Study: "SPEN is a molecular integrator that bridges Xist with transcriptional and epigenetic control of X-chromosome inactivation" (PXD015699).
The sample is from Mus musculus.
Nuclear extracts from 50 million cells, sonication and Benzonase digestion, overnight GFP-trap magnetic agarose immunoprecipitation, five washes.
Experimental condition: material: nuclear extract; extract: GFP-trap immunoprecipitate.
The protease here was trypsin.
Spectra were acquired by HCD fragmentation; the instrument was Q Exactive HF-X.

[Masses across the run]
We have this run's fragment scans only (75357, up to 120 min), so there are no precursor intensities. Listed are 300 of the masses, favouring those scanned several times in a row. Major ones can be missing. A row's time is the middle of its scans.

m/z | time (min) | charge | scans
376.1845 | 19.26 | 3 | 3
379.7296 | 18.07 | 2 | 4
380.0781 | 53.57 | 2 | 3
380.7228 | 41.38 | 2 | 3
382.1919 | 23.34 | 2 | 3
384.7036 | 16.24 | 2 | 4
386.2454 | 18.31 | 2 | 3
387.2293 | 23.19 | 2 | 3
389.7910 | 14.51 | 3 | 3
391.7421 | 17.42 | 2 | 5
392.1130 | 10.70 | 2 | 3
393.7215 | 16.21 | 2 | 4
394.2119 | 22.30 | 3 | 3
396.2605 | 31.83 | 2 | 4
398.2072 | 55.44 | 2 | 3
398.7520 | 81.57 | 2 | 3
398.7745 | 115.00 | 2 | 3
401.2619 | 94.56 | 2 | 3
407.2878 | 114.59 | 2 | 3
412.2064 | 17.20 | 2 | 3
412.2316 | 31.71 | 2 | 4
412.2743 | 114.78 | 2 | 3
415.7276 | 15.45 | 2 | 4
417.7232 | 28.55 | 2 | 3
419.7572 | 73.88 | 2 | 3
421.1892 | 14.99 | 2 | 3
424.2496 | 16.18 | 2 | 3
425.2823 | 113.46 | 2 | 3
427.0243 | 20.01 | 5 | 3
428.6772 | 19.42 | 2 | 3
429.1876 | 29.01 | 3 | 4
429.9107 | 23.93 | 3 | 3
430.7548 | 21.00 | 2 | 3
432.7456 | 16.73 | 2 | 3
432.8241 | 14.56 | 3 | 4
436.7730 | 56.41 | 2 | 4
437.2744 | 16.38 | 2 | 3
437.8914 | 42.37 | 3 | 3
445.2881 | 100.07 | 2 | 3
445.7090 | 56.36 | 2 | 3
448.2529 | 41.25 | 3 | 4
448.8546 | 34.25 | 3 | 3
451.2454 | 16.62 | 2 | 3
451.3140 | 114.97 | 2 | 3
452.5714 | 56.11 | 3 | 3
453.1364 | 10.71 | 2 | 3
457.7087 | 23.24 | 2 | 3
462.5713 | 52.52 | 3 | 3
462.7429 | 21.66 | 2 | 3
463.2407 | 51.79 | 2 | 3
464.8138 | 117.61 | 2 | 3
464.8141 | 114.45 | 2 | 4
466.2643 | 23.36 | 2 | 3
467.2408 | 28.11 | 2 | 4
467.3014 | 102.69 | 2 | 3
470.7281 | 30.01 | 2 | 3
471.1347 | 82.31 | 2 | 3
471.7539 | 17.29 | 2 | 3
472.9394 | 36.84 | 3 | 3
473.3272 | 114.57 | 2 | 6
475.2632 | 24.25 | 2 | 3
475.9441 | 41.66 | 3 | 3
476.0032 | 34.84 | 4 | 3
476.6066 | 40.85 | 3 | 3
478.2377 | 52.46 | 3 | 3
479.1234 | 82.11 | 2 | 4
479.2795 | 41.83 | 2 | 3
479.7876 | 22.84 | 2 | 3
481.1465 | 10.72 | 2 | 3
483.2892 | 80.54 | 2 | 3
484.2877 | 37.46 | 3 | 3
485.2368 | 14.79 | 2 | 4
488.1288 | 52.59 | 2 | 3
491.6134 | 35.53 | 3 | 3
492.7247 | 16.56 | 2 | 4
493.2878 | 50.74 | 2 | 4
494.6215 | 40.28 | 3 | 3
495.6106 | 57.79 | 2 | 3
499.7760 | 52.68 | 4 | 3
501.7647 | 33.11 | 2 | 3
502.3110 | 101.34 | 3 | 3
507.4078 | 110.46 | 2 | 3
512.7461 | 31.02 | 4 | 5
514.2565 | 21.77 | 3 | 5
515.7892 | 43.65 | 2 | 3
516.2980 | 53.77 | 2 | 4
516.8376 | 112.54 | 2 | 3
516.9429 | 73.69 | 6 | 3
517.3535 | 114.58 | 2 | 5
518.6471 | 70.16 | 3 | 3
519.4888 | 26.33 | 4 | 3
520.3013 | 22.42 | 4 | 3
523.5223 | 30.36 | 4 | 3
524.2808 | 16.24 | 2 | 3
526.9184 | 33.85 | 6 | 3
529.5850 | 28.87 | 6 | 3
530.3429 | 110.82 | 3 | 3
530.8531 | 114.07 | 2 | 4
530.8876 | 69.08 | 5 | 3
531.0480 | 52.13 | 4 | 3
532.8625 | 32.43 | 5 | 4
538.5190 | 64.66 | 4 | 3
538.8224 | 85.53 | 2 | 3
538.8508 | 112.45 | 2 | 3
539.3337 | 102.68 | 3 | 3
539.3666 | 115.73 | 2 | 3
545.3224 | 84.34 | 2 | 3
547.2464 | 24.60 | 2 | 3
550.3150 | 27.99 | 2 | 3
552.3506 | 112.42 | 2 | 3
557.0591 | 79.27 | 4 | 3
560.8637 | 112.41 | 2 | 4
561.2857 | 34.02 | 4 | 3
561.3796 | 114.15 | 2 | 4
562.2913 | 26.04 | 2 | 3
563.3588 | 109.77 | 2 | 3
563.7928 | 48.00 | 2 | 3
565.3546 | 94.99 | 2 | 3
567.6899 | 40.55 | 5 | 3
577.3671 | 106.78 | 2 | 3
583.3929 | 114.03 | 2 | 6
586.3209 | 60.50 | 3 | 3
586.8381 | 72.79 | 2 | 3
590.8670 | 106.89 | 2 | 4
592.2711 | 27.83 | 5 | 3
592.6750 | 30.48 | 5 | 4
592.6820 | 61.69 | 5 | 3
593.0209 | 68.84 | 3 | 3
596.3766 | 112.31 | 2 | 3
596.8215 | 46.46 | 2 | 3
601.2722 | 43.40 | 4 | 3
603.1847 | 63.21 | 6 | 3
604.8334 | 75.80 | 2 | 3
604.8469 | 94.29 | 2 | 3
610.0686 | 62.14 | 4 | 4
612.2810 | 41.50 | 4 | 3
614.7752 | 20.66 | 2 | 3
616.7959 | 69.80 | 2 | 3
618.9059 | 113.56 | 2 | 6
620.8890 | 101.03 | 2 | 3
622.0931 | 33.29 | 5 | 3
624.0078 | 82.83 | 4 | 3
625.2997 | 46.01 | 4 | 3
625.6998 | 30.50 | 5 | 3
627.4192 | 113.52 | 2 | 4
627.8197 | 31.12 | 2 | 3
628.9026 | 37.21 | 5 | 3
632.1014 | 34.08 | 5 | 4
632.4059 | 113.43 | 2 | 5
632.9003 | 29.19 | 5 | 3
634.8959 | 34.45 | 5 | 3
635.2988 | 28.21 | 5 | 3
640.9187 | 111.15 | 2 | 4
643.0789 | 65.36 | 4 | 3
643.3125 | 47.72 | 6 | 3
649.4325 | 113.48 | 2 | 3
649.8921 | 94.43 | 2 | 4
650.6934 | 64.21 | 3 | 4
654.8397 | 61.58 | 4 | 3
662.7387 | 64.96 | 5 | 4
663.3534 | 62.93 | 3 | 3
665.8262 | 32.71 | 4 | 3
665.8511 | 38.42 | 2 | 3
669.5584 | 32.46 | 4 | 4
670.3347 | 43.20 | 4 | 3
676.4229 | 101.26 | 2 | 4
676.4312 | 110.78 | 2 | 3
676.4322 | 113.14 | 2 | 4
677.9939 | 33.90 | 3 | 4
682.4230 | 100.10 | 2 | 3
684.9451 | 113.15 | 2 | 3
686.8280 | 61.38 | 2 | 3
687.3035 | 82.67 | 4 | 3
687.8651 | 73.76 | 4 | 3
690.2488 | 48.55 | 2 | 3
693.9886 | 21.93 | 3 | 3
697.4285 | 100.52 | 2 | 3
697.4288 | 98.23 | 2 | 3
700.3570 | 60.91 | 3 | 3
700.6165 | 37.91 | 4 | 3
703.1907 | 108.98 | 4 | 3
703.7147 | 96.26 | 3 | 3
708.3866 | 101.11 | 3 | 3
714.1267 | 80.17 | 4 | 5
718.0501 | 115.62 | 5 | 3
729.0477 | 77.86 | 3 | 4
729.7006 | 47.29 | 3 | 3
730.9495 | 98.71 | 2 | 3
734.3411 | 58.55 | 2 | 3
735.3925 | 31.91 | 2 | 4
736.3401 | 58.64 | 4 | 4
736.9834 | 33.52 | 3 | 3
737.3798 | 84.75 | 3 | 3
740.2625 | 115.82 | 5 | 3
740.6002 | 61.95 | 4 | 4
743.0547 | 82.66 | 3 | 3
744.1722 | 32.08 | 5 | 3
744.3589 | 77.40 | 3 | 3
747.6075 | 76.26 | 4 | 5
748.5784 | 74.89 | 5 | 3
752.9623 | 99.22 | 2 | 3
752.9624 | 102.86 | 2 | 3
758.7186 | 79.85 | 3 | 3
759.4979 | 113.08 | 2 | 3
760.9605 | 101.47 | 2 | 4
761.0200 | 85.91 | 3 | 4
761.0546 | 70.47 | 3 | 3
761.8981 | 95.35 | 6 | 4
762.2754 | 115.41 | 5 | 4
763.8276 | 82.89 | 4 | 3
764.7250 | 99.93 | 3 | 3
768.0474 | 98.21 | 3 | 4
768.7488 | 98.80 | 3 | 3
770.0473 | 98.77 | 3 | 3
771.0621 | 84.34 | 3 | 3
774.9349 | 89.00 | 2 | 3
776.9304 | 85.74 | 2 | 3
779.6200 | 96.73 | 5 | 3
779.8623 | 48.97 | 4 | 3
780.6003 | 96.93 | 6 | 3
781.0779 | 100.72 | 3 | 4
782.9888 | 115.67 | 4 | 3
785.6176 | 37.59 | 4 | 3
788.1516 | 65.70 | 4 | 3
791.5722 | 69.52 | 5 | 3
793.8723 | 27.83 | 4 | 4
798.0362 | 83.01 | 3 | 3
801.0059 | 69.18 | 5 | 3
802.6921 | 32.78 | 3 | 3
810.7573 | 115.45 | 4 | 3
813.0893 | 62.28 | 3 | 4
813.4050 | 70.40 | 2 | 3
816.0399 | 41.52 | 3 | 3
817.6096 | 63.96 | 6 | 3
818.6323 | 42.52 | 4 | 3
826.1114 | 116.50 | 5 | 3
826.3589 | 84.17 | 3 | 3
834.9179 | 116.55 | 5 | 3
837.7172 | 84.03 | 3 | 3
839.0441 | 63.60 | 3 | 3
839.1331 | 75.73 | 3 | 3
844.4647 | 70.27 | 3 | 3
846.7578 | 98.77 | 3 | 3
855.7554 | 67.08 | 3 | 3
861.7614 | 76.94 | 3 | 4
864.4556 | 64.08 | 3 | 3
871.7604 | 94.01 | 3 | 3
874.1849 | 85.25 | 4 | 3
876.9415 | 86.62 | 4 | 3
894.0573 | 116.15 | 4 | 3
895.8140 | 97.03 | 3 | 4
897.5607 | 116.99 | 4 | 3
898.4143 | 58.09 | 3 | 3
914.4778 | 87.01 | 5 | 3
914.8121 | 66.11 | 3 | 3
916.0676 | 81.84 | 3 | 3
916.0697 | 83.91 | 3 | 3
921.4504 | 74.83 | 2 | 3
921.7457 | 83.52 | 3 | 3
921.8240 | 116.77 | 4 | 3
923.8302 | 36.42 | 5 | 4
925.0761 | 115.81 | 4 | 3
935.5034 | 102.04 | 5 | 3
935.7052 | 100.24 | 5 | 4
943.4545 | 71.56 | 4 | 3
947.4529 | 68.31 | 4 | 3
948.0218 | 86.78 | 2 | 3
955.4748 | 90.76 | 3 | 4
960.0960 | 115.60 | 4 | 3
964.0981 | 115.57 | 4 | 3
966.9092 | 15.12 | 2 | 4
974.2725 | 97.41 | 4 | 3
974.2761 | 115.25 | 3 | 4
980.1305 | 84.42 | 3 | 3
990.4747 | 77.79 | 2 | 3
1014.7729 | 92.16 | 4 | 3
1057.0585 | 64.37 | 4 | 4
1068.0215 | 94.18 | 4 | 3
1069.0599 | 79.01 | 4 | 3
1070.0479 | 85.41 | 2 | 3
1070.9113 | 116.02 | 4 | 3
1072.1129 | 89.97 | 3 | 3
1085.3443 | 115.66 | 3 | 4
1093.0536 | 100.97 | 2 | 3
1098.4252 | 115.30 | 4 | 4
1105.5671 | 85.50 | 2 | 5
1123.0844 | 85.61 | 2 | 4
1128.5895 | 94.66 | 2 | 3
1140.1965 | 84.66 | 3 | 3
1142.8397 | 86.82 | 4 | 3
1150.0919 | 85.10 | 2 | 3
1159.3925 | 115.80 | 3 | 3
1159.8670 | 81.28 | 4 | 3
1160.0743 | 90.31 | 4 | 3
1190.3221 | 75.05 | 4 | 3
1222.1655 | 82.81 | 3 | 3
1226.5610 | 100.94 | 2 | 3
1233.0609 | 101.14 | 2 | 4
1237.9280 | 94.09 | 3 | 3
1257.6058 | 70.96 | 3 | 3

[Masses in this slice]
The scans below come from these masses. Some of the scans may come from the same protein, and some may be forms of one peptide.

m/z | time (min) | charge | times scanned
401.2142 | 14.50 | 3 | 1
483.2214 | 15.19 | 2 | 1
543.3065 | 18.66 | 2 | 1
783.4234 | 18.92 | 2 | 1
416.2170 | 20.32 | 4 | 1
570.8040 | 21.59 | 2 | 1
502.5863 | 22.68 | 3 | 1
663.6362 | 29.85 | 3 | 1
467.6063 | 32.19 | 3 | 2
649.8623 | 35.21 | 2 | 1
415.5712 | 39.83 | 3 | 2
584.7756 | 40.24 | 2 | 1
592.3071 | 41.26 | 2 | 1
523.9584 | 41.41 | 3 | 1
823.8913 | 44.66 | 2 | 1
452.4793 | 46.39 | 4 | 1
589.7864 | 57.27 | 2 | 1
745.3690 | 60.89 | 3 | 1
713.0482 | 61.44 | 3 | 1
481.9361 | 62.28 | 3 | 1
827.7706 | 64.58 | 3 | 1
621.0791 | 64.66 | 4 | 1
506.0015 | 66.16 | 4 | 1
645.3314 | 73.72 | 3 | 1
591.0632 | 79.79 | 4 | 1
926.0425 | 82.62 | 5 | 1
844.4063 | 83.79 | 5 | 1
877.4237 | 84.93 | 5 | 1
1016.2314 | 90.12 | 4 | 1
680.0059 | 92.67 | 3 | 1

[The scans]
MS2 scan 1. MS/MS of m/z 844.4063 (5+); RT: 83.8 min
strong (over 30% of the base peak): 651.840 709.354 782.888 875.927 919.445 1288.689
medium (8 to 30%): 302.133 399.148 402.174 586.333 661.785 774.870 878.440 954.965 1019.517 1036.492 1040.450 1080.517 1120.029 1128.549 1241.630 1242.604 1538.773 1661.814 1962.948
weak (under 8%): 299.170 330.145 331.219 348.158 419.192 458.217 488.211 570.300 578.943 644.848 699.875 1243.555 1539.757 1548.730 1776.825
Possible peptides:
1. SVDPGEDNVTEQTNHIIIPSYASWFDYNCIHVIERR, 90%
What each peak is:
| m/z | ion |
|---|---|
| 782.888 | y12++ |
| 919.445 | y14++ |
| 709.354 | y11++ |
| 875.927 | y13++ |
| 651.840 | y10++ |
| 1128.549 | y18++ |
| 954.965 | y15++ |
| 302.133 | b3 |
| 1036.492 | y16++ |
| 399.148 | int DPGE |
| 1962.948 | b18 |
| 1120.029 | y18-NH3++ |
| 1241.630 | y20++ |
| 331.219 | y2 |
| 348.158 | int PSY |
| 419.192 | int PSYA |
| 330.145 | int PSY-H2O |

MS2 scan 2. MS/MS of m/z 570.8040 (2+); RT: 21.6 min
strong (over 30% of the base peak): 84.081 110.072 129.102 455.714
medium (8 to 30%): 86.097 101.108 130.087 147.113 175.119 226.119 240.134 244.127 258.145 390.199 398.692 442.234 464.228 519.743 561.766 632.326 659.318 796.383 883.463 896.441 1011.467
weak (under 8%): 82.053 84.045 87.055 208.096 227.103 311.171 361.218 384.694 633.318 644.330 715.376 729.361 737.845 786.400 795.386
Possible peptides:
1. KEPAAAPDSVR, 99%
What each peak is:
| m/z | ion |
|---|---|
| 84.081 | imm K-NH3 |
| 883.463 | y9 |
| 240.134 | b2-H2O |
| 442.234 | y9++ |
| 175.119 | y1 |
| 258.145 | b2 |
| 101.108 | a1 |
| 715.376 | y7 |
| 84.045 | imm E-H2O |
| 361.218 | y3 |
| 644.330 | y6 |
| 786.400 | y8 |

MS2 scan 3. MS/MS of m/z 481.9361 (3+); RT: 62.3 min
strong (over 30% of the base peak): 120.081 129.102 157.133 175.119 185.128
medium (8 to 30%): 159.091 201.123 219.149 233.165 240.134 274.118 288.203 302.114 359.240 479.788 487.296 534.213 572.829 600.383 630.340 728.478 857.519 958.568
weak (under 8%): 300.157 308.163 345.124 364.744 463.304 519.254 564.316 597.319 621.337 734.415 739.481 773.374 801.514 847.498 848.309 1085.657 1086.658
Possible peptides:
1. ALDWTEKLQALR, 99%
What each peak is:
| m/z | ion |
|---|---|
| 157.133 | a2 |
| 185.128 | b2 |
| 175.119 | y1 |
| 159.091 | imm W |
| 600.383 | y5 |
| 630.340 | y10++ |
| 274.118 | int DW-CO |
| 479.788 | y8++ |
| 728.478 | y6 |
| 958.568 | y8 |
| 487.296 | y4 |
| 857.519 | y7 |
| 572.829 | y9++ |
| 302.114 | int DW |
| 359.240 | y3 |
| 288.203 | y2 |
| 300.157 | b3 |
| 364.744 | y6++ |
| 564.316 | y9-NH3++ |
| 621.337 | y10-H2O++ |

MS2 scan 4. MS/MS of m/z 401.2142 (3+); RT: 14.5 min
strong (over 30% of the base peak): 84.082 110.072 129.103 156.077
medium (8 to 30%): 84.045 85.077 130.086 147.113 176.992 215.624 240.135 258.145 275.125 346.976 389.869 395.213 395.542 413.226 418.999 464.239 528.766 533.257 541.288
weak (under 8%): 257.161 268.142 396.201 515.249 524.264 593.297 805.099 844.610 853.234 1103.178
Possible peptides:
1. QRQQKEEQK, 99%
What each peak is:
| m/z | ion |
|---|---|
| 84.082 | imm K-NH3 |
| 129.103 | y1-H2O |
| 84.045 | imm E-H2O |
| 130.086 | y1-NH3 |
| 395.542 | p-NH3+++ |
| 147.113 | y1 |
| 258.145 | y2-NH3 |
| 533.257 | y4 |
| 395.213 | y6++ |
| 464.239 | b7++ |
| 541.288 | b4 |
| 413.226 | b3 |
| 268.142 | b2-NH3 |
| 257.161 | y2-H2O |
| 524.264 | b4-NH3 |
| 396.201 | b3-NH3 |
| 515.249 | y4-H2O |

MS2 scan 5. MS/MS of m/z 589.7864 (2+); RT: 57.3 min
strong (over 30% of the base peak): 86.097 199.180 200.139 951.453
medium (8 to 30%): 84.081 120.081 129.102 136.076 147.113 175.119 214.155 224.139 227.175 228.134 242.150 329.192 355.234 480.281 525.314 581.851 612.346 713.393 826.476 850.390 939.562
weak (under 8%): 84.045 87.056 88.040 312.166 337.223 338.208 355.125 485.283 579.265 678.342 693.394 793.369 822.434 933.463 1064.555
Possible peptides:
1. NLTGDVCAVMR, 99%
What each peak is:
| m/z | ion |
|---|---|
| 86.097 | imm L/I |
| 200.139 | a2 |
| 175.119 | y1 |
| 850.390 | y8 |
| 228.134 | b2 |
| 678.342 | y6 |
| 88.040 | imm D |
| 793.369 | y7 |
| 87.056 | a1 |
Probable second peptide in the scan: LLEENVSVFK [z=2] - y1 147.113, b2 227.175, y4 480.281, y6 693.394, y7 822.434, y9 1064.555

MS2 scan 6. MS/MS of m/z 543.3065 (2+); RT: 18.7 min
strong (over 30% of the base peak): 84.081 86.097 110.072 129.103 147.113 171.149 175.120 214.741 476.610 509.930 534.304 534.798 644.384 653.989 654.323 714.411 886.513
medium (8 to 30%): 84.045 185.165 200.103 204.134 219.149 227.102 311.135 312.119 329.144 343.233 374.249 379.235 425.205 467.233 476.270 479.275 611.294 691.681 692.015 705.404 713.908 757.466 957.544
Possible peptides:
1. QAELAAQKAR, 99%
What each peak is:
| m/z | ion |
|---|---|
| 534.798 | p-NH3++ |
| 534.304 | p-H2O++ |
| 86.097 | imm L/I |
| 84.081 | imm K-NH3 |
| 644.384 | y6 |
| 175.120 | y1 |
| 886.513 | y8 |
| 757.466 | y7 |
| 200.103 | b2 |
| 329.144 | b3 |
| 479.275 | y9++ |
| 312.119 | b3-NH3 |
| 425.205 | b4-NH3 |
| 84.045 | imm E-H2O |
| 379.235 | y7++ |
| 311.135 | b3-H2O |
| 957.544 | y9 |
| 374.249 | y3 |

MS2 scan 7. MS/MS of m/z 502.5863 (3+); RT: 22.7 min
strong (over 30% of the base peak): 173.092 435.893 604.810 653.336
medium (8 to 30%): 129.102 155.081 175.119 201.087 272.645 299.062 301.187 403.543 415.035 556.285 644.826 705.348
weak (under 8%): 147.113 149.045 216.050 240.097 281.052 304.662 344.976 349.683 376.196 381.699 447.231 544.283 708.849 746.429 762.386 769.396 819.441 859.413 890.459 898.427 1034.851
Possible peptides:
1. AEPPGREAPGPAGSGR, 99%
What each peak is:
| m/z | ion |
|---|---|
| 604.810 | y13++ |
| 653.336 | y14++ |
| 435.893 | y14+++ |
| 173.092 | a2 |
| 201.087 | b2 |
| 155.081 | int PG |
| 644.826 | y14-NH3++ |
| 272.645 | y6++ |
| 556.285 | y12++ |
| 175.119 | y1 |
| 403.543 | y13+++ |
| 376.196 | y4 |
| 447.231 | y5 |
| 544.283 | y6 |
| 349.683 | y8++ |
| 304.662 | b6++ |
| 769.396 | y9 |
| 708.849 | y15-H2O++ |

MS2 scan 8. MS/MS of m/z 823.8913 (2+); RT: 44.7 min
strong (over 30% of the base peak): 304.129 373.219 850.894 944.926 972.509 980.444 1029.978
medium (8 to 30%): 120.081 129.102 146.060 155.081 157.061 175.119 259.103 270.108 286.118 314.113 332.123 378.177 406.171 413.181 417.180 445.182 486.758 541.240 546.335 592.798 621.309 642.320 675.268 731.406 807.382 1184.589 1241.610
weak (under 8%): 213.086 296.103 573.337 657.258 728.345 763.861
Possible peptides:
1. SGGGFGPDPGSGTTVPTR, 90%
What each peak is:
| m/z | ion |
|---|---|
| 972.509 | y10 |
| 373.219 | y3 |
| 486.758 | y10++ |
| 378.177 | a5 |
| 1241.610 | y13 |
| 1184.589 | y12 |
| 445.182 | b6-H2O |
| 175.119 | y1 |
| 120.081 | imm F |
| 259.103 | b4 |
| 270.108 | int GPD |
| 731.406 | y7 |
| 621.309 | y13++ |
| 417.180 | int FGPD |
| 406.171 | b5 |
| 155.081 | int GP |
| 592.798 | y12++ |
| 675.268 | b8 |
| 213.086 | int PD |
| 657.258 | b8-H2O |
| 573.337 | y5 |

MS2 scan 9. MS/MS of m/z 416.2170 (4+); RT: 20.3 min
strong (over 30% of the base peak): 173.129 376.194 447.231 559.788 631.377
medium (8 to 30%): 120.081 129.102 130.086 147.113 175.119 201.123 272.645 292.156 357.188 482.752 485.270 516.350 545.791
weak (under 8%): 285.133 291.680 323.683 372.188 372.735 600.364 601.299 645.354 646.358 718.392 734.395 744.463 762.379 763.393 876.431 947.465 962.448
Against scan 7, the neutral mass is about 156.10 Da heavier. Recurring here: scan 7's y1, y4, y5 and y6++. Moved by the same mass: scan 7's b2 to 357.188 (b3 here).
Possible peptides:
1. RAEPPGREAPGPAGSGR, 90%
What each peak is:
| m/z | ion |
|---|---|
| 559.788 | b11++ |
| 447.231 | y5 |
| 376.194 | y4 |
| 482.752 | b9++ |
| 175.119 | y1 |
| 357.188 | b3 |
| 272.645 | y6++ |
| 601.299 | y7 |
| 947.465 | b9-NH3 |
| 876.431 | b8-NH3 |

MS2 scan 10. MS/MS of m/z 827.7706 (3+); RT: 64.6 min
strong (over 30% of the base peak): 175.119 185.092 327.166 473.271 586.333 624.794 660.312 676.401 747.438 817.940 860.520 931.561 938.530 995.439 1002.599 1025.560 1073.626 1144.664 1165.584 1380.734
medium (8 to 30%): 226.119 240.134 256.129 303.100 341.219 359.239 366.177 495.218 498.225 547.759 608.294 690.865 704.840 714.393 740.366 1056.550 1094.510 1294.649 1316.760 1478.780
Possible peptides:
1. VEHEISEGNVATAAAAALASAATKAK, 99%
What each peak is:
| m/z | ion |
|---|---|
| 747.438 | y8 |
| 1002.599 | y11 |
| 931.561 | y10 |
| 1073.626 | y12 |
| 995.439 | b9 |
| 860.520 | y9 |
| 676.401 | y7 |
| 660.312 | b13-H2O++ |
| 1144.664 | y13 |
| 624.794 | b12-H2O++ |
| 740.366 | b15++ |
| 547.759 | b10++ |
| 495.218 | b4 |
| 1094.510 | b10 |
| 608.294 | b5 |
| 1316.760 | y15 |
| 704.840 | b14++ |
| 498.225 | b9++ |
| 366.177 | b3 |

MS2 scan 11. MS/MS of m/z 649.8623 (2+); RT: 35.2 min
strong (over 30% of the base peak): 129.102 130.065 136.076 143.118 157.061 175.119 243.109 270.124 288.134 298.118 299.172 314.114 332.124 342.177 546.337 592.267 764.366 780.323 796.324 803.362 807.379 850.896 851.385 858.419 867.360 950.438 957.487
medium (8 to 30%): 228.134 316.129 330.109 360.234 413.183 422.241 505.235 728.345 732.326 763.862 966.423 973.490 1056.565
Possible peptides: none found

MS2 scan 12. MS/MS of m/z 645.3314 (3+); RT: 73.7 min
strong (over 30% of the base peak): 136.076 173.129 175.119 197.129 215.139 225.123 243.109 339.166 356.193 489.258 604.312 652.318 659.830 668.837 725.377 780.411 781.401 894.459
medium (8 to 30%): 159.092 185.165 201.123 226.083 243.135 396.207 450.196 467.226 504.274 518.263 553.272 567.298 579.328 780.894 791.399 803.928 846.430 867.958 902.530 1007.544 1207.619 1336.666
Possible peptides:
1. ELNQIEAELNKYWQR, 99%
What each peak is:
| m/z | ion |
|---|---|
| 215.139 | a2 |
| 136.076 | imm Y |
| 175.119 | y1 |
| 668.837 | y10++ |
| 652.318 | y4 |
| 243.109 | int NQ |
| 725.377 | y11++ |
| 339.166 | b3-H2O |
| 894.459 | y6 |
| 489.258 | y3 |
| 659.830 | y10-H2O++ |
| 604.312 | y9++ |
| 225.123 | b2-H2O |
| 781.401 | y12-NH3++ iso1 |
| 356.193 | int LNQ |
| 780.411 | y5 |
| 243.135 | b2 |
| 780.894 | y12-NH3++ |
| 1007.544 | y7 |
| 1207.619 | y9 |
| 846.430 | y13++ |
| 1336.666 | y10 |
| 467.226 | b4-H2O |
| 159.092 | imm W |
| 504.274 | y7++ |

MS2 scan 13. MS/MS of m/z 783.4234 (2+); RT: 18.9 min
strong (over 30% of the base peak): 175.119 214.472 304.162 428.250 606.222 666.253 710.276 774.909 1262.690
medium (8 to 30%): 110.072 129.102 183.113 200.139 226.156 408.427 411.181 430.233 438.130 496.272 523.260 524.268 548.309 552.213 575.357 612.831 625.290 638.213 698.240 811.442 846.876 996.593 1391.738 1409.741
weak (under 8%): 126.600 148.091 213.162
Possible peptides:
1. IVEEQRKIHEER, 99%
What each peak is:
| m/z | ion |
|---|---|
| 175.119 | y1 |
| 304.162 | y2 |
| 774.909 | p-NH3++ |
| 1262.690 | b10 |
| 548.309 | y8++ |
| 1391.738 | b11 |
| 612.831 | y9++ |
| 110.072 | imm H |
| 811.442 | y6 |
| 996.593 | b8 |
| 213.162 | b2 |

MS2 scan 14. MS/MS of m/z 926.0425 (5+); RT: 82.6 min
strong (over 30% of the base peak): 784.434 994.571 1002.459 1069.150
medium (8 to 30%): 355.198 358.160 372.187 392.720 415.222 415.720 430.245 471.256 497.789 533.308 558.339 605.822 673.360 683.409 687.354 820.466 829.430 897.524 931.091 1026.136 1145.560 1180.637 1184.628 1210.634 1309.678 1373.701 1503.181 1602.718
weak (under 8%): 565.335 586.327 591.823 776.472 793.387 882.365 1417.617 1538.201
Possible peptides:
1. DKQVLVHWGFYPDSYDTWVHSNDVDAEIEDAPIPEKPWK, 99%
What each peak is:
| m/z | ion |
|---|---|
| 784.434 | y6 |
| 994.571 | y8 |
| 430.245 | y3 |
| 355.198 | b9+++ |
| 1180.637 | y10 |
| 1309.678 | y11 |
| 687.354 | b11++ |
| 1373.701 | b11 |
| 392.720 | y6++ |
| 820.466 | b7 |
| 358.160 | int IED |
| 497.789 | y8++ |
| 1210.634 | b10 |
| 1602.718 | b27++ |
| 558.339 | y4 |
| 533.308 | y9++ |
| 1145.560 | y20++ |
| 683.409 | b6 |
| 372.187 | b3 |
| 605.822 | b10++ |
| 897.524 | y7 |
| 471.256 | b4 |
| 1538.201 | b26++ |
| 793.387 | b13++ |
| 565.335 | int PIPEK |

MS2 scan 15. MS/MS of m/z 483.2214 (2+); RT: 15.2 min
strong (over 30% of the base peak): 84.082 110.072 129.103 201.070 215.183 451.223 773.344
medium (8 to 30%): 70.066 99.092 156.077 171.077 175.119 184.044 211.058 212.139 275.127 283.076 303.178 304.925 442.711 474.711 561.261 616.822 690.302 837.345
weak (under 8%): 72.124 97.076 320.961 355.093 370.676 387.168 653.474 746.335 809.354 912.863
Possible peptides:
1. KM(+15.99)EEEQR, 90%
What each peak is:
| m/z | ion |
|---|---|
| 84.082 | imm K-NH3 |
| 451.223 | p-CH4SO++ |
| 773.344 | y6-CH4SO |
| 690.302 | y5 |
| 303.178 | y2 |
| 474.711 | p-NH3++ |
| 837.345 | y6 |
| 175.119 | y1 |
| 561.261 | y4 |
| 212.139 | b2-CH4SO |
| 387.168 | b3-H2O |

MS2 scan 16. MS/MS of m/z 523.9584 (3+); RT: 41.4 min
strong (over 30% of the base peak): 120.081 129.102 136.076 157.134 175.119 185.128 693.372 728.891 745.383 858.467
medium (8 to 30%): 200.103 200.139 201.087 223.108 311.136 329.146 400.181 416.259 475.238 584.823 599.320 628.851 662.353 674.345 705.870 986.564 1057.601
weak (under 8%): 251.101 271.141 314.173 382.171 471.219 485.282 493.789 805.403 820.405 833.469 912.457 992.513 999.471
Possible peptides:
1. IAEAQAKLAEEQLR, 99%
What each peak is:
| m/z | ion |
|---|---|
| 157.134 | a2 |
| 745.383 | y6 |
| 858.467 | y7 |
| 728.891 | y13++ |
| 175.119 | y1 |
| 185.128 | b2 |
| 693.372 | y12++ |
| 201.087 | int AE |
| 628.851 | y11++ |
| 1057.601 | y9 |
| 986.564 | y8 |
| 674.345 | y5 |
| 200.103 | int AQ |
| 200.139 | int AK |
| 584.823 | y10-NH3++ |
| 311.136 | int EAQ-H2O |
| 329.146 | int EAQ |
| 400.181 | int AEAQ |
| 416.259 | y3 |
| 271.141 | int AQA |
| 493.789 | y8++ |
| 314.173 | b3 |

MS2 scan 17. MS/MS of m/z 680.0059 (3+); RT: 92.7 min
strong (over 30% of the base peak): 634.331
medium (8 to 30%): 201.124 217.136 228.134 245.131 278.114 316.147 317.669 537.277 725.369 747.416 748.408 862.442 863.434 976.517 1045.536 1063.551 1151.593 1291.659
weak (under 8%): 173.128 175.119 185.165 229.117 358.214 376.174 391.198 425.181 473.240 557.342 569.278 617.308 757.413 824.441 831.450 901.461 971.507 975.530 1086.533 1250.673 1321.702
Possible peptides:
1. YNFLTEALDFVGVHQER, 99%
What each peak is:
| m/z | ion |
|---|---|
| 278.114 | b2 |
| 725.369 | y6 |
| 175.119 | y1 |
| 1086.533 | y9 |
| 824.441 | y7 |
| 569.278 | y4 |
| 971.507 | y8 |
| 425.181 | b3 |
Probable second peptide in the scan: KFDPFLDLSLDIPSQFR [z=3] - b3 391.198, y4 537.277, y5 634.331, y6 747.416, b6 748.408, y7 862.442, b7 863.434, y8 975.530, b8 976.517, b9 1063.551, b11 1291.659

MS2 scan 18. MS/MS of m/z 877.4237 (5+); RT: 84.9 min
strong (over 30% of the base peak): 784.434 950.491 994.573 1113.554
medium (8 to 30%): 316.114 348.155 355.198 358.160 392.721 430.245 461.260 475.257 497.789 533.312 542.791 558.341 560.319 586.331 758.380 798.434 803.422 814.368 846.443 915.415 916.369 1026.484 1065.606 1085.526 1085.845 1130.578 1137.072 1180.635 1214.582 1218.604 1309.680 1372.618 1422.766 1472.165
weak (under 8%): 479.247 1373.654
Compared with scan 14, this peptide measures about 243.09 Da lighter. Shared peaks include scan 14's y4, y6, y6++, y8, y8++, y9++, y10 and y11.
Possible peptides:
1. QVLVHWGFYPDSYDTWVHSNDVDAEIEDAPIPEKPWK, 90%
What each peak is:
| m/z | ion |
|---|---|
| 784.434 | y6 |
| 994.573 | y8 |
| 950.491 | b8-NH3 |
| 1113.554 | b9-NH3 |
| 355.198 | int PEK |
| 1180.635 | y10 |
| 430.245 | y3 |
| 1130.578 | b9 |
| 803.422 | b7-NH3 |
| 1309.680 | y11 |
| 1065.606 | y9 |
| 358.160 | int IED |
| 475.257 | b8-H2O++ |
| 392.721 | y6++ |
| 558.341 | y4 |
| 1422.766 | y12 |
| 560.319 | b5-NH3 |
| 497.789 | y8++ |
| 533.312 | y9++ |
| 316.114 | int DAE |
| 1372.618 | b23-NH3++ |
| 1472.165 | b25-H2O++ |

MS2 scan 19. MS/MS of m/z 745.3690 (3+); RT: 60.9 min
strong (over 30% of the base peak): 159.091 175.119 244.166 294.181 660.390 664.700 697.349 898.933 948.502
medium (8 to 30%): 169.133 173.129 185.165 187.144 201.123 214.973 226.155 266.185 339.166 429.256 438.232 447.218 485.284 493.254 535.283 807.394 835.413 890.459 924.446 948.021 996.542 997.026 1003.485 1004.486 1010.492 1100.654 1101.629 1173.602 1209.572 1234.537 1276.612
Possible peptides:
1. GSPPVPSGPPMEEDGLRWTPK, 90%
What each peak is:
| m/z | ion |
|---|---|
| 898.933 | y16++ |
| 697.349 | y19+++ |
| 294.181 | int PPV |
| 244.166 | y2 |
| 159.091 | imm W |
| 429.256 | y7++ |
| 226.155 | y2-H2O |
| 535.283 | b6 |
| 438.232 | b5 |
| 339.166 | b4 |
| 1004.486 | b11 |

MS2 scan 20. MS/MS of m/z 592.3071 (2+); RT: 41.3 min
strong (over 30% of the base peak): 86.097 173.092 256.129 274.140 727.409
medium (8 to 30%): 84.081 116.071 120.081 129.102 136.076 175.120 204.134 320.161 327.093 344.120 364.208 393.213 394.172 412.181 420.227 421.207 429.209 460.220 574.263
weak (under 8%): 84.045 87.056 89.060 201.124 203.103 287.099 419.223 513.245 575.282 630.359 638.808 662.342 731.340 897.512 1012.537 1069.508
Possible peptides:
1. NGDGLPSAVTPR, 99%
What each peak is:
| m/z | ion |
|---|---|
| 727.409 | y7 |
| 86.097 | imm L/I |
| 256.129 | int PSA |
| 175.120 | y1 |
| 344.120 | b4 |
| 327.093 | b4-NH3 |
| 364.208 | y7++ |
| 287.099 | b3 |
| 897.512 | y9 |
| 87.056 | a1 |
| 630.359 | y6 |
| 1012.537 | y10 |

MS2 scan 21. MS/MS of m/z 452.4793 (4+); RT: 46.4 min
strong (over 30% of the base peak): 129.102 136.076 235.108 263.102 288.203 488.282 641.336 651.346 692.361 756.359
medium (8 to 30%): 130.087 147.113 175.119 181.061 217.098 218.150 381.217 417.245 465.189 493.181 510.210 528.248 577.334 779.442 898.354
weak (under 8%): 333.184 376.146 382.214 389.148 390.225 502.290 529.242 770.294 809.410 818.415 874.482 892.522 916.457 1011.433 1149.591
Possible peptides:
1. QNFHMEQLKYAELR, 99%
What each peak is:
| m/z | ion |
|---|---|
| 651.346 | y5 |
| 288.203 | y2 |
| 488.282 | y4 |
| 136.076 | imm Y |
| 175.119 | y1 |
| 381.217 | y6-H2O++ |
| 417.245 | y3 |
| 510.210 | b4-NH3 |
| 779.442 | y6 |
| 898.354 | b7-NH3 |
| 770.294 | b6-NH3 |
| 390.225 | y6++ |
| 389.148 | int MEQ |
| 1011.433 | b8-NH3 |
| 892.522 | y7 |

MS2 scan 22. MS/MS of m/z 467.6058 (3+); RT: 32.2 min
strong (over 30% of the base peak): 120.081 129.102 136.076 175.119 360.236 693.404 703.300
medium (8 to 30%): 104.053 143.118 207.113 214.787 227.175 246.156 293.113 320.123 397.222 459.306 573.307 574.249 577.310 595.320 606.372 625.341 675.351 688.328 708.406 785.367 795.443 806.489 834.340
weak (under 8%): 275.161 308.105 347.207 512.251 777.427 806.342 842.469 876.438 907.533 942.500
Possible peptides:
1. KGGPGPTLSFVGKR, 99%
What each peak is:
| m/z | ion |
|---|---|
| 120.081 | imm F |
| 693.404 | y6 |
| 175.119 | y1 |
| 360.236 | y3 |
| 459.306 | y4 |
| 606.372 | y5 |
| 595.320 | b7 |
| 397.222 | b5 |
| 577.310 | b7-H2O |
| 708.406 | b8 |
| 806.489 | y7 |
| 795.443 | b9 |
| 777.427 | b9-H2O |
| 347.207 | y6++ |
| 942.500 | b10 |
| 907.533 | y8 |

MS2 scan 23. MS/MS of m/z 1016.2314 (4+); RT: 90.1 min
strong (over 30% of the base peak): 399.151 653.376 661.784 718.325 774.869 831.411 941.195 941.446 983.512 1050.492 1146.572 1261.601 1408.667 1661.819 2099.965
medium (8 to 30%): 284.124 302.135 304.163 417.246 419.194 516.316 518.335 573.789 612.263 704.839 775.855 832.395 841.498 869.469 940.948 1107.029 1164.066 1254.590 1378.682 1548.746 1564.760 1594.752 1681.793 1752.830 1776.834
Relative to scan 1, the neutral mass is about 156.10 Da lighter. Shared peaks include that scan's b3. Shifted by that mass, divided by the ion's charge: that scan's y10++ to 573.789 (y9++ here), y12++ to 704.839 (y11++ here), y18++ to 1050.492 (y17++ here).
Possible peptides:
1. SVDPGEDNVTEQTNHIIIPSYASWFDYNCIHVIER, 90%
What each peak is:
| m/z | ion |
|---|---|
| 1050.492 | y17++ |
| 1408.667 | y11 |
| 1261.601 | y10 |
| 941.446 | y32++++ iso2 |
| 941.195 | y32++++ iso1 |
| 1146.572 | y9 |
| 653.376 | y5 |
| 983.512 | y8 |
| 399.151 | int DPGE |
| 2099.965 | y17 |
| 417.246 | y3 |
| 302.135 | b3 |
| 940.948 | y32++++ |
| 1681.793 | y13 |
| 832.395 | y13-H2O++ |
| 516.316 | y4 |
| 1594.752 | y12 |
| 1107.029 | y18++ |
| 869.469 | y7 |
| 704.839 | y11++ |
| 419.194 | int PSYA |
| 284.124 | b3-H2O |
| 573.789 | y9++ |
| 304.163 | y2 |
| 612.263 | int PGEDNV |
| 1752.830 | y14 |

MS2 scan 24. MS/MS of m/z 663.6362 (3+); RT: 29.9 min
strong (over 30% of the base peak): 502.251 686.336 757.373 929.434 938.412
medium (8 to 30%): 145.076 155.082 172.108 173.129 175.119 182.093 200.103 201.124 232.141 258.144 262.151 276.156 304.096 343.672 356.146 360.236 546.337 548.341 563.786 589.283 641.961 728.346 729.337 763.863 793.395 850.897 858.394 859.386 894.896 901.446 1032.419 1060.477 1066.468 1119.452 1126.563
Possible peptides:
1. LSAGNRDSGAMGDAPSPEEK, 99%
What each peak is:
| m/z | ion |
|---|---|
| 686.336 | y6 |
| 502.251 | y4 |
| 757.373 | y7 |
| 938.412 | y19++ |
| 173.129 | a2 |
| 894.896 | y18++ |
| 343.672 | y6++ |
| 589.283 | y5 |
| 201.124 | b2 |
| 1060.477 | b11 |
| 276.156 | y2 |
| 304.096 | int MGD |
| 356.146 | int PEE |
| 258.144 | y2-H2O |

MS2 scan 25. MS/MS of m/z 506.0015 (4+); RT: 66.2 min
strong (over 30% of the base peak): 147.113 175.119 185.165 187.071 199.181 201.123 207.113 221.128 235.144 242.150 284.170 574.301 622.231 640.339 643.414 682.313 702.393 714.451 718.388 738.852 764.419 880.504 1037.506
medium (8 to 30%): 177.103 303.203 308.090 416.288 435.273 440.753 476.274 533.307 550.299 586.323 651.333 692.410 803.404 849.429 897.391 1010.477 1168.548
Possible peptides:
1. VYSFLDKMSFYNELHK, 90%
What each peak is:
| m/z | ion |
|---|---|
| 235.144 | a2 |
| 284.170 | y2 |
| 147.113 | y1 |
| 682.313 | b11-H2O++ |
| 640.339 | y5 |
| 1037.506 | y8 |
| 803.404 | y6 |
| 1168.548 | y9 |
Probable second peptide in the scan: LLIHQSLAGGIIGVK [z=3] - y3 303.203, y4 416.288, y7 643.414, b6 692.410, y8 714.451

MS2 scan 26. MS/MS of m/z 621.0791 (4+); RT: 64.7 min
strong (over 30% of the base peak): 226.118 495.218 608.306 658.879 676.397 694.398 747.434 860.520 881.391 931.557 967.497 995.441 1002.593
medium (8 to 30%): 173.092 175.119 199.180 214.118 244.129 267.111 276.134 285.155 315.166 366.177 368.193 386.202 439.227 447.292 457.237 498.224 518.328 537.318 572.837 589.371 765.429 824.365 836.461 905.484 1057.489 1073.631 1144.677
The same neutral mass as scan 10, in a different charge state and at about the same time. Shared peaks include that scan's b9++, y7, y8, y9, y10, y11, y12 and y13.
Possible peptides:
1. VEHEISEGNVATAAAAALASAATKAK, 99%
What each peak is:
| m/z | ion |
|---|---|
| 995.441 | b9 |
| 747.434 | y8 |
| 676.397 | y7 |
| 931.557 | y10 |
| 860.520 | y9 |
| 694.398 | y16++ |
| 1002.593 | y11 |
| 495.218 | b4 |
| 608.306 | b5 |
| 658.879 | y15++ |
| 881.391 | b8 |
| 226.118 | int ATA-H2O |
| 214.118 | int NV |
| 1073.631 | y12 |
| 244.129 | int ATA |
| 315.166 | int ATAA |
| 173.092 | int AT |
| 572.837 | y13++ |
| 285.155 | int NVA |
| 518.328 | y5 |
| 589.371 | y6 |
| 386.202 | int NVAT |
| 366.177 | b3 |
| 498.224 | b9++ |
| 537.318 | y12++ |
| 447.292 | y4 |
| 267.111 | int EH |
| 1144.677 | y13 |

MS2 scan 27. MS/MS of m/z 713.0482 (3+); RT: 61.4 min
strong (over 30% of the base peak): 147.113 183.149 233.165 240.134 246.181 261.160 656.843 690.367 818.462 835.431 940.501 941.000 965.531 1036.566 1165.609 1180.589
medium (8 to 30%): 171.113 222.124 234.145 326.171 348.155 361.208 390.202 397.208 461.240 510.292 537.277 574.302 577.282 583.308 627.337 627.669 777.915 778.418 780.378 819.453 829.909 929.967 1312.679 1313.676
Possible peptides:
1. EKPIDLQNFGLRTDIYSK, 90%
What each peak is:
| m/z | ion |
|---|---|
| 941.000 | y16++ iso1 |
| 240.134 | b2-H2O |
| 940.501 | y16++ |
| 147.113 | y1 |
| 835.431 | y14++ |
| 583.308 | b5 |
| 326.171 | int PID |
| 627.669 | y16+++ iso1 |
| 234.145 | y2 |
| 461.240 | b8-NH3++ |
| 397.208 | y3 |
| 778.418 | y13++ iso1 |
| 627.337 | y16+++ |
| 777.915 | y13++ |
| 1313.676 | y11 |
| 510.292 | y4 |
Probable second peptide in the scan: IFEAFKLTDDVK [z=2] - y2 246.181, b2 261.160, y3 361.208, b3 390.202, y5 577.282, y6 690.367, y7 818.462, y8 965.531, y9 1036.566, y10 1165.609, b10 1180.589, y11 1312.679

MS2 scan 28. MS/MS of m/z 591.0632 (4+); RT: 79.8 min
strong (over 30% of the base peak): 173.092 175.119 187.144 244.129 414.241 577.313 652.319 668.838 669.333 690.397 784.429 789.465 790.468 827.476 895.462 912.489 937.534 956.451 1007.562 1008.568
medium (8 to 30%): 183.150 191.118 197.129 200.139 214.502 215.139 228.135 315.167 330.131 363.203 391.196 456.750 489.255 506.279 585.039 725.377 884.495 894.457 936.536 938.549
Against scan 12, this peptide measures about 427.25 Da heavier. The peaks in common include scan 12's y1, y3, y4, y6, y10++ and y11++.
Possible peptides:
1. SALRELNQIEAELNKYWQR, 90%
What each peak is:
| m/z | ion |
|---|---|
| 912.489 | b8 |
| 652.319 | y4 |
| 175.119 | y1 |
| 669.333 | b12-NH3++ |
| 668.838 | y10++ |
| 784.429 | b7 |
| 1007.562 | b9-H2O |
| 895.462 | b8-NH3 |
| 894.457 | y6 |
| 489.255 | y3 |
| 725.377 | y11++ |
| 330.131 | int EAE |
| 884.495 | a8 |
| 456.750 | b8++ |

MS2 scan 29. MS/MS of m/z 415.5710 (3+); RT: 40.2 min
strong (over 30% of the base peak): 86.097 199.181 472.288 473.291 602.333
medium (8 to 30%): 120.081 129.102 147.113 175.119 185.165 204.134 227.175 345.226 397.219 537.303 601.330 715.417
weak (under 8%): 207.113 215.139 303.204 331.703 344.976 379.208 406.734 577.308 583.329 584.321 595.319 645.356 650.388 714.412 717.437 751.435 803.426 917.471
Against scan 22, this peptide measures about 156.10 Da lighter. The peaks in common include that scan's b5 and b7. Shifted by that mass: scan 22's y3 to 204.134 (y2 here), y4 to 303.204 (y3 here), y6 to 537.303 (y5 here), y7 to 650.388 (y6 here), y8 to 751.435 (y7 here).
Possible peptides:
1. KGGPGPTLSFVGK, 99%
What each peak is:
| m/z | ion |
|---|---|
| 86.097 | imm L/I |
| 129.102 | y1-H2O |
| 204.134 | y2 |
| 120.081 | imm F |
| 397.219 | b5 |
| 537.303 | y5 |
| 147.113 | y1 |
| 303.204 | y3 |
| 577.308 | b7-H2O |
| 595.319 | b7 |
| 379.208 | b5-H2O |
| 645.356 | int PTLSFV |
| 650.388 | y6 |
| 751.435 | y7 |

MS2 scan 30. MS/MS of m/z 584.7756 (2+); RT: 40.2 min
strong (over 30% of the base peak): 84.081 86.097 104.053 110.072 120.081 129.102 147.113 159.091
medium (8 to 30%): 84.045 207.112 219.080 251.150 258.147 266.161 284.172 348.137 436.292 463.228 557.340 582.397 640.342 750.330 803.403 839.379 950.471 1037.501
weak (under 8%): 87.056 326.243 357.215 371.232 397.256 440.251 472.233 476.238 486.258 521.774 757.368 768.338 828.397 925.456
Against scan 25, the neutral mass is about 852.44 Da lighter. Recurring here: scan 25's y1, y2, y5, y6 and y8.
Possible peptides:
1. MSFYNELHK, 99%
What each peak is:
| m/z | ion |
|---|---|
| 120.081 | imm F |
| 86.097 | imm L/I |
| 129.102 | y1-H2O |
| 84.081 | imm K-NH3 |
| 110.072 | imm H |
| 104.053 | imm M |
| 147.113 | y1 |
| 284.172 | y2 |
| 251.150 | int LH |
| 84.045 | imm E-H2O |
| 803.403 | y6 |
| 640.342 | y5 |
| 1037.501 | y8 |
| 219.080 | b2 |
| 348.137 | b3-H2O |
| 266.161 | y2-H2O |
| 950.471 | y7 |
| 87.056 | imm N |
| 397.256 | y3 |

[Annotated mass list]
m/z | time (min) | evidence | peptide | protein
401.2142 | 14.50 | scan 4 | QRQQKEEQK | Arglu1
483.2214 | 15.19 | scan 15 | KM(+15.99)EEEQR | Trir (or a close relative)
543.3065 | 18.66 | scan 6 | QAELAAQKAR | Arglu1
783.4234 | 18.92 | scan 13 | IVEEQRKIHEER | Arglu1
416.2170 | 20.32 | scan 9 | RAEPPGREAPGPAGSGR | Trir
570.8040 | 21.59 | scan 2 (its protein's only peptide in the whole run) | KEPAAAPDSVR | Taf6l (rests on one peptide)
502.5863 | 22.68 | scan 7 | AEPPGREAPGPAGSGR | Trir
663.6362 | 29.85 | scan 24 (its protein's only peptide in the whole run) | LSAGNRDSGAMGDAPSPEEK | Yars1 (rests on one peptide)
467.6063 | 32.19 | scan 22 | KGGPGPTLSFVGKR | Trir
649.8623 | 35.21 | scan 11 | unassigned | -
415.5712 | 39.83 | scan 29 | KGGPGPTLSFVGK | Trir
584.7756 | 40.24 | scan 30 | MSFYNELHK | Nup188
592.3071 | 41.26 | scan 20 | NGDGLPSAVTPR | Nup188
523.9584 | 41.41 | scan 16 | IAEAQAKLAEEQLR | Arglu1
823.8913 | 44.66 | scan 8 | SGGGFGPDPGSGTTVPTR | Senp3
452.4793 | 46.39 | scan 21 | QNFHMEQLKYAELR | Smarcc1
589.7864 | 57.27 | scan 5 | NLTGDVCAVMR | Smarcc1
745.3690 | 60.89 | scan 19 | GSPPVPSGPPMEEDGLRWTPK | Senp3
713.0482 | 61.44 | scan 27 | EKPIDLQNFGLRTDIYSK | Smarcc1
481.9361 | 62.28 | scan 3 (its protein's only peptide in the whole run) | ALDWTEKLQALR | Pdcd2l (rests on one peptide)
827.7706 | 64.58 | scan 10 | VEHEISEGNVATAAAAALASAATKAK | Smarcc1
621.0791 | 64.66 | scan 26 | VEHEISEGNVATAAAAALASAATKAK | Smarcc1
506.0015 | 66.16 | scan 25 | VYSFLDKMSFYNELHK | Nup188
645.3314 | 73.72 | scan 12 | ELNQIEAELNKYWQR | Nup188
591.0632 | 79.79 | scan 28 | SALRELNQIEAELNKYWQR | Nup188
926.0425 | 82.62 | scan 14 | DKQVLVHWGFYPDSYDTWVHSNDVDAEIEDAPIPEKPWK | Smarcc1
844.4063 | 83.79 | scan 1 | SVDPGEDNVTEQTNHIIIPSYASWFDYNCIHVIERR | Smarcc1
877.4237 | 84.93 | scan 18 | QVLVHWGFYPDSYDTWVHSNDVDAEIEDAPIPEKPWK | Smarcc1
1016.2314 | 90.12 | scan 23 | SVDPGEDNVTEQTNHIIIPSYASWFDYNCIHVIER | Smarcc1
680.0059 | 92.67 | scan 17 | YNFLTEALDFVGVHQER | Nup188

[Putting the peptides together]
- Scans 1, 5, 10, 14, 18, 21, 23, 26 and 27: 8 peptides of SWI/SNF complex subunit SMARCC1 (Smarcc1, P97496). These scans cover residues 225-263, 433-468, 513-523, 590-607, 856-881 and 939-952 of its 1104 residues.
- Scans 4, 6, 13 and 16: 4 peptides of Arginine and glutamate-rich protein 1 (Arglu1, Q3UL36). These scans cover residues 179-188, 210-235 and 243-251 of its 271 residues.
- Scans 7, 9, 15, 22 and 29: 5 peptides of Telomerase RNA component interacting RNase (Trir, Q9D735). These scans cover residues 7-23, 68-74 and 103-116 of its 173 residues. 1 of the peptides could also come from a close relative.
- Scans 8 and 19: 2 peptides of Sentrin-specific protease 3 (Senp3, Q9EP97). These scans cover residues 42-59 and 205-225 of its 568 residues.
- Scans 12, 17, 20, 25, 28 and 30: 6 peptides of Nucleoporin NUP188 (Nup188, Q6ZQH8). These scans cover residues 24-42, 464-479, 1413-1429 and 1506-1517 of its 1759 residues.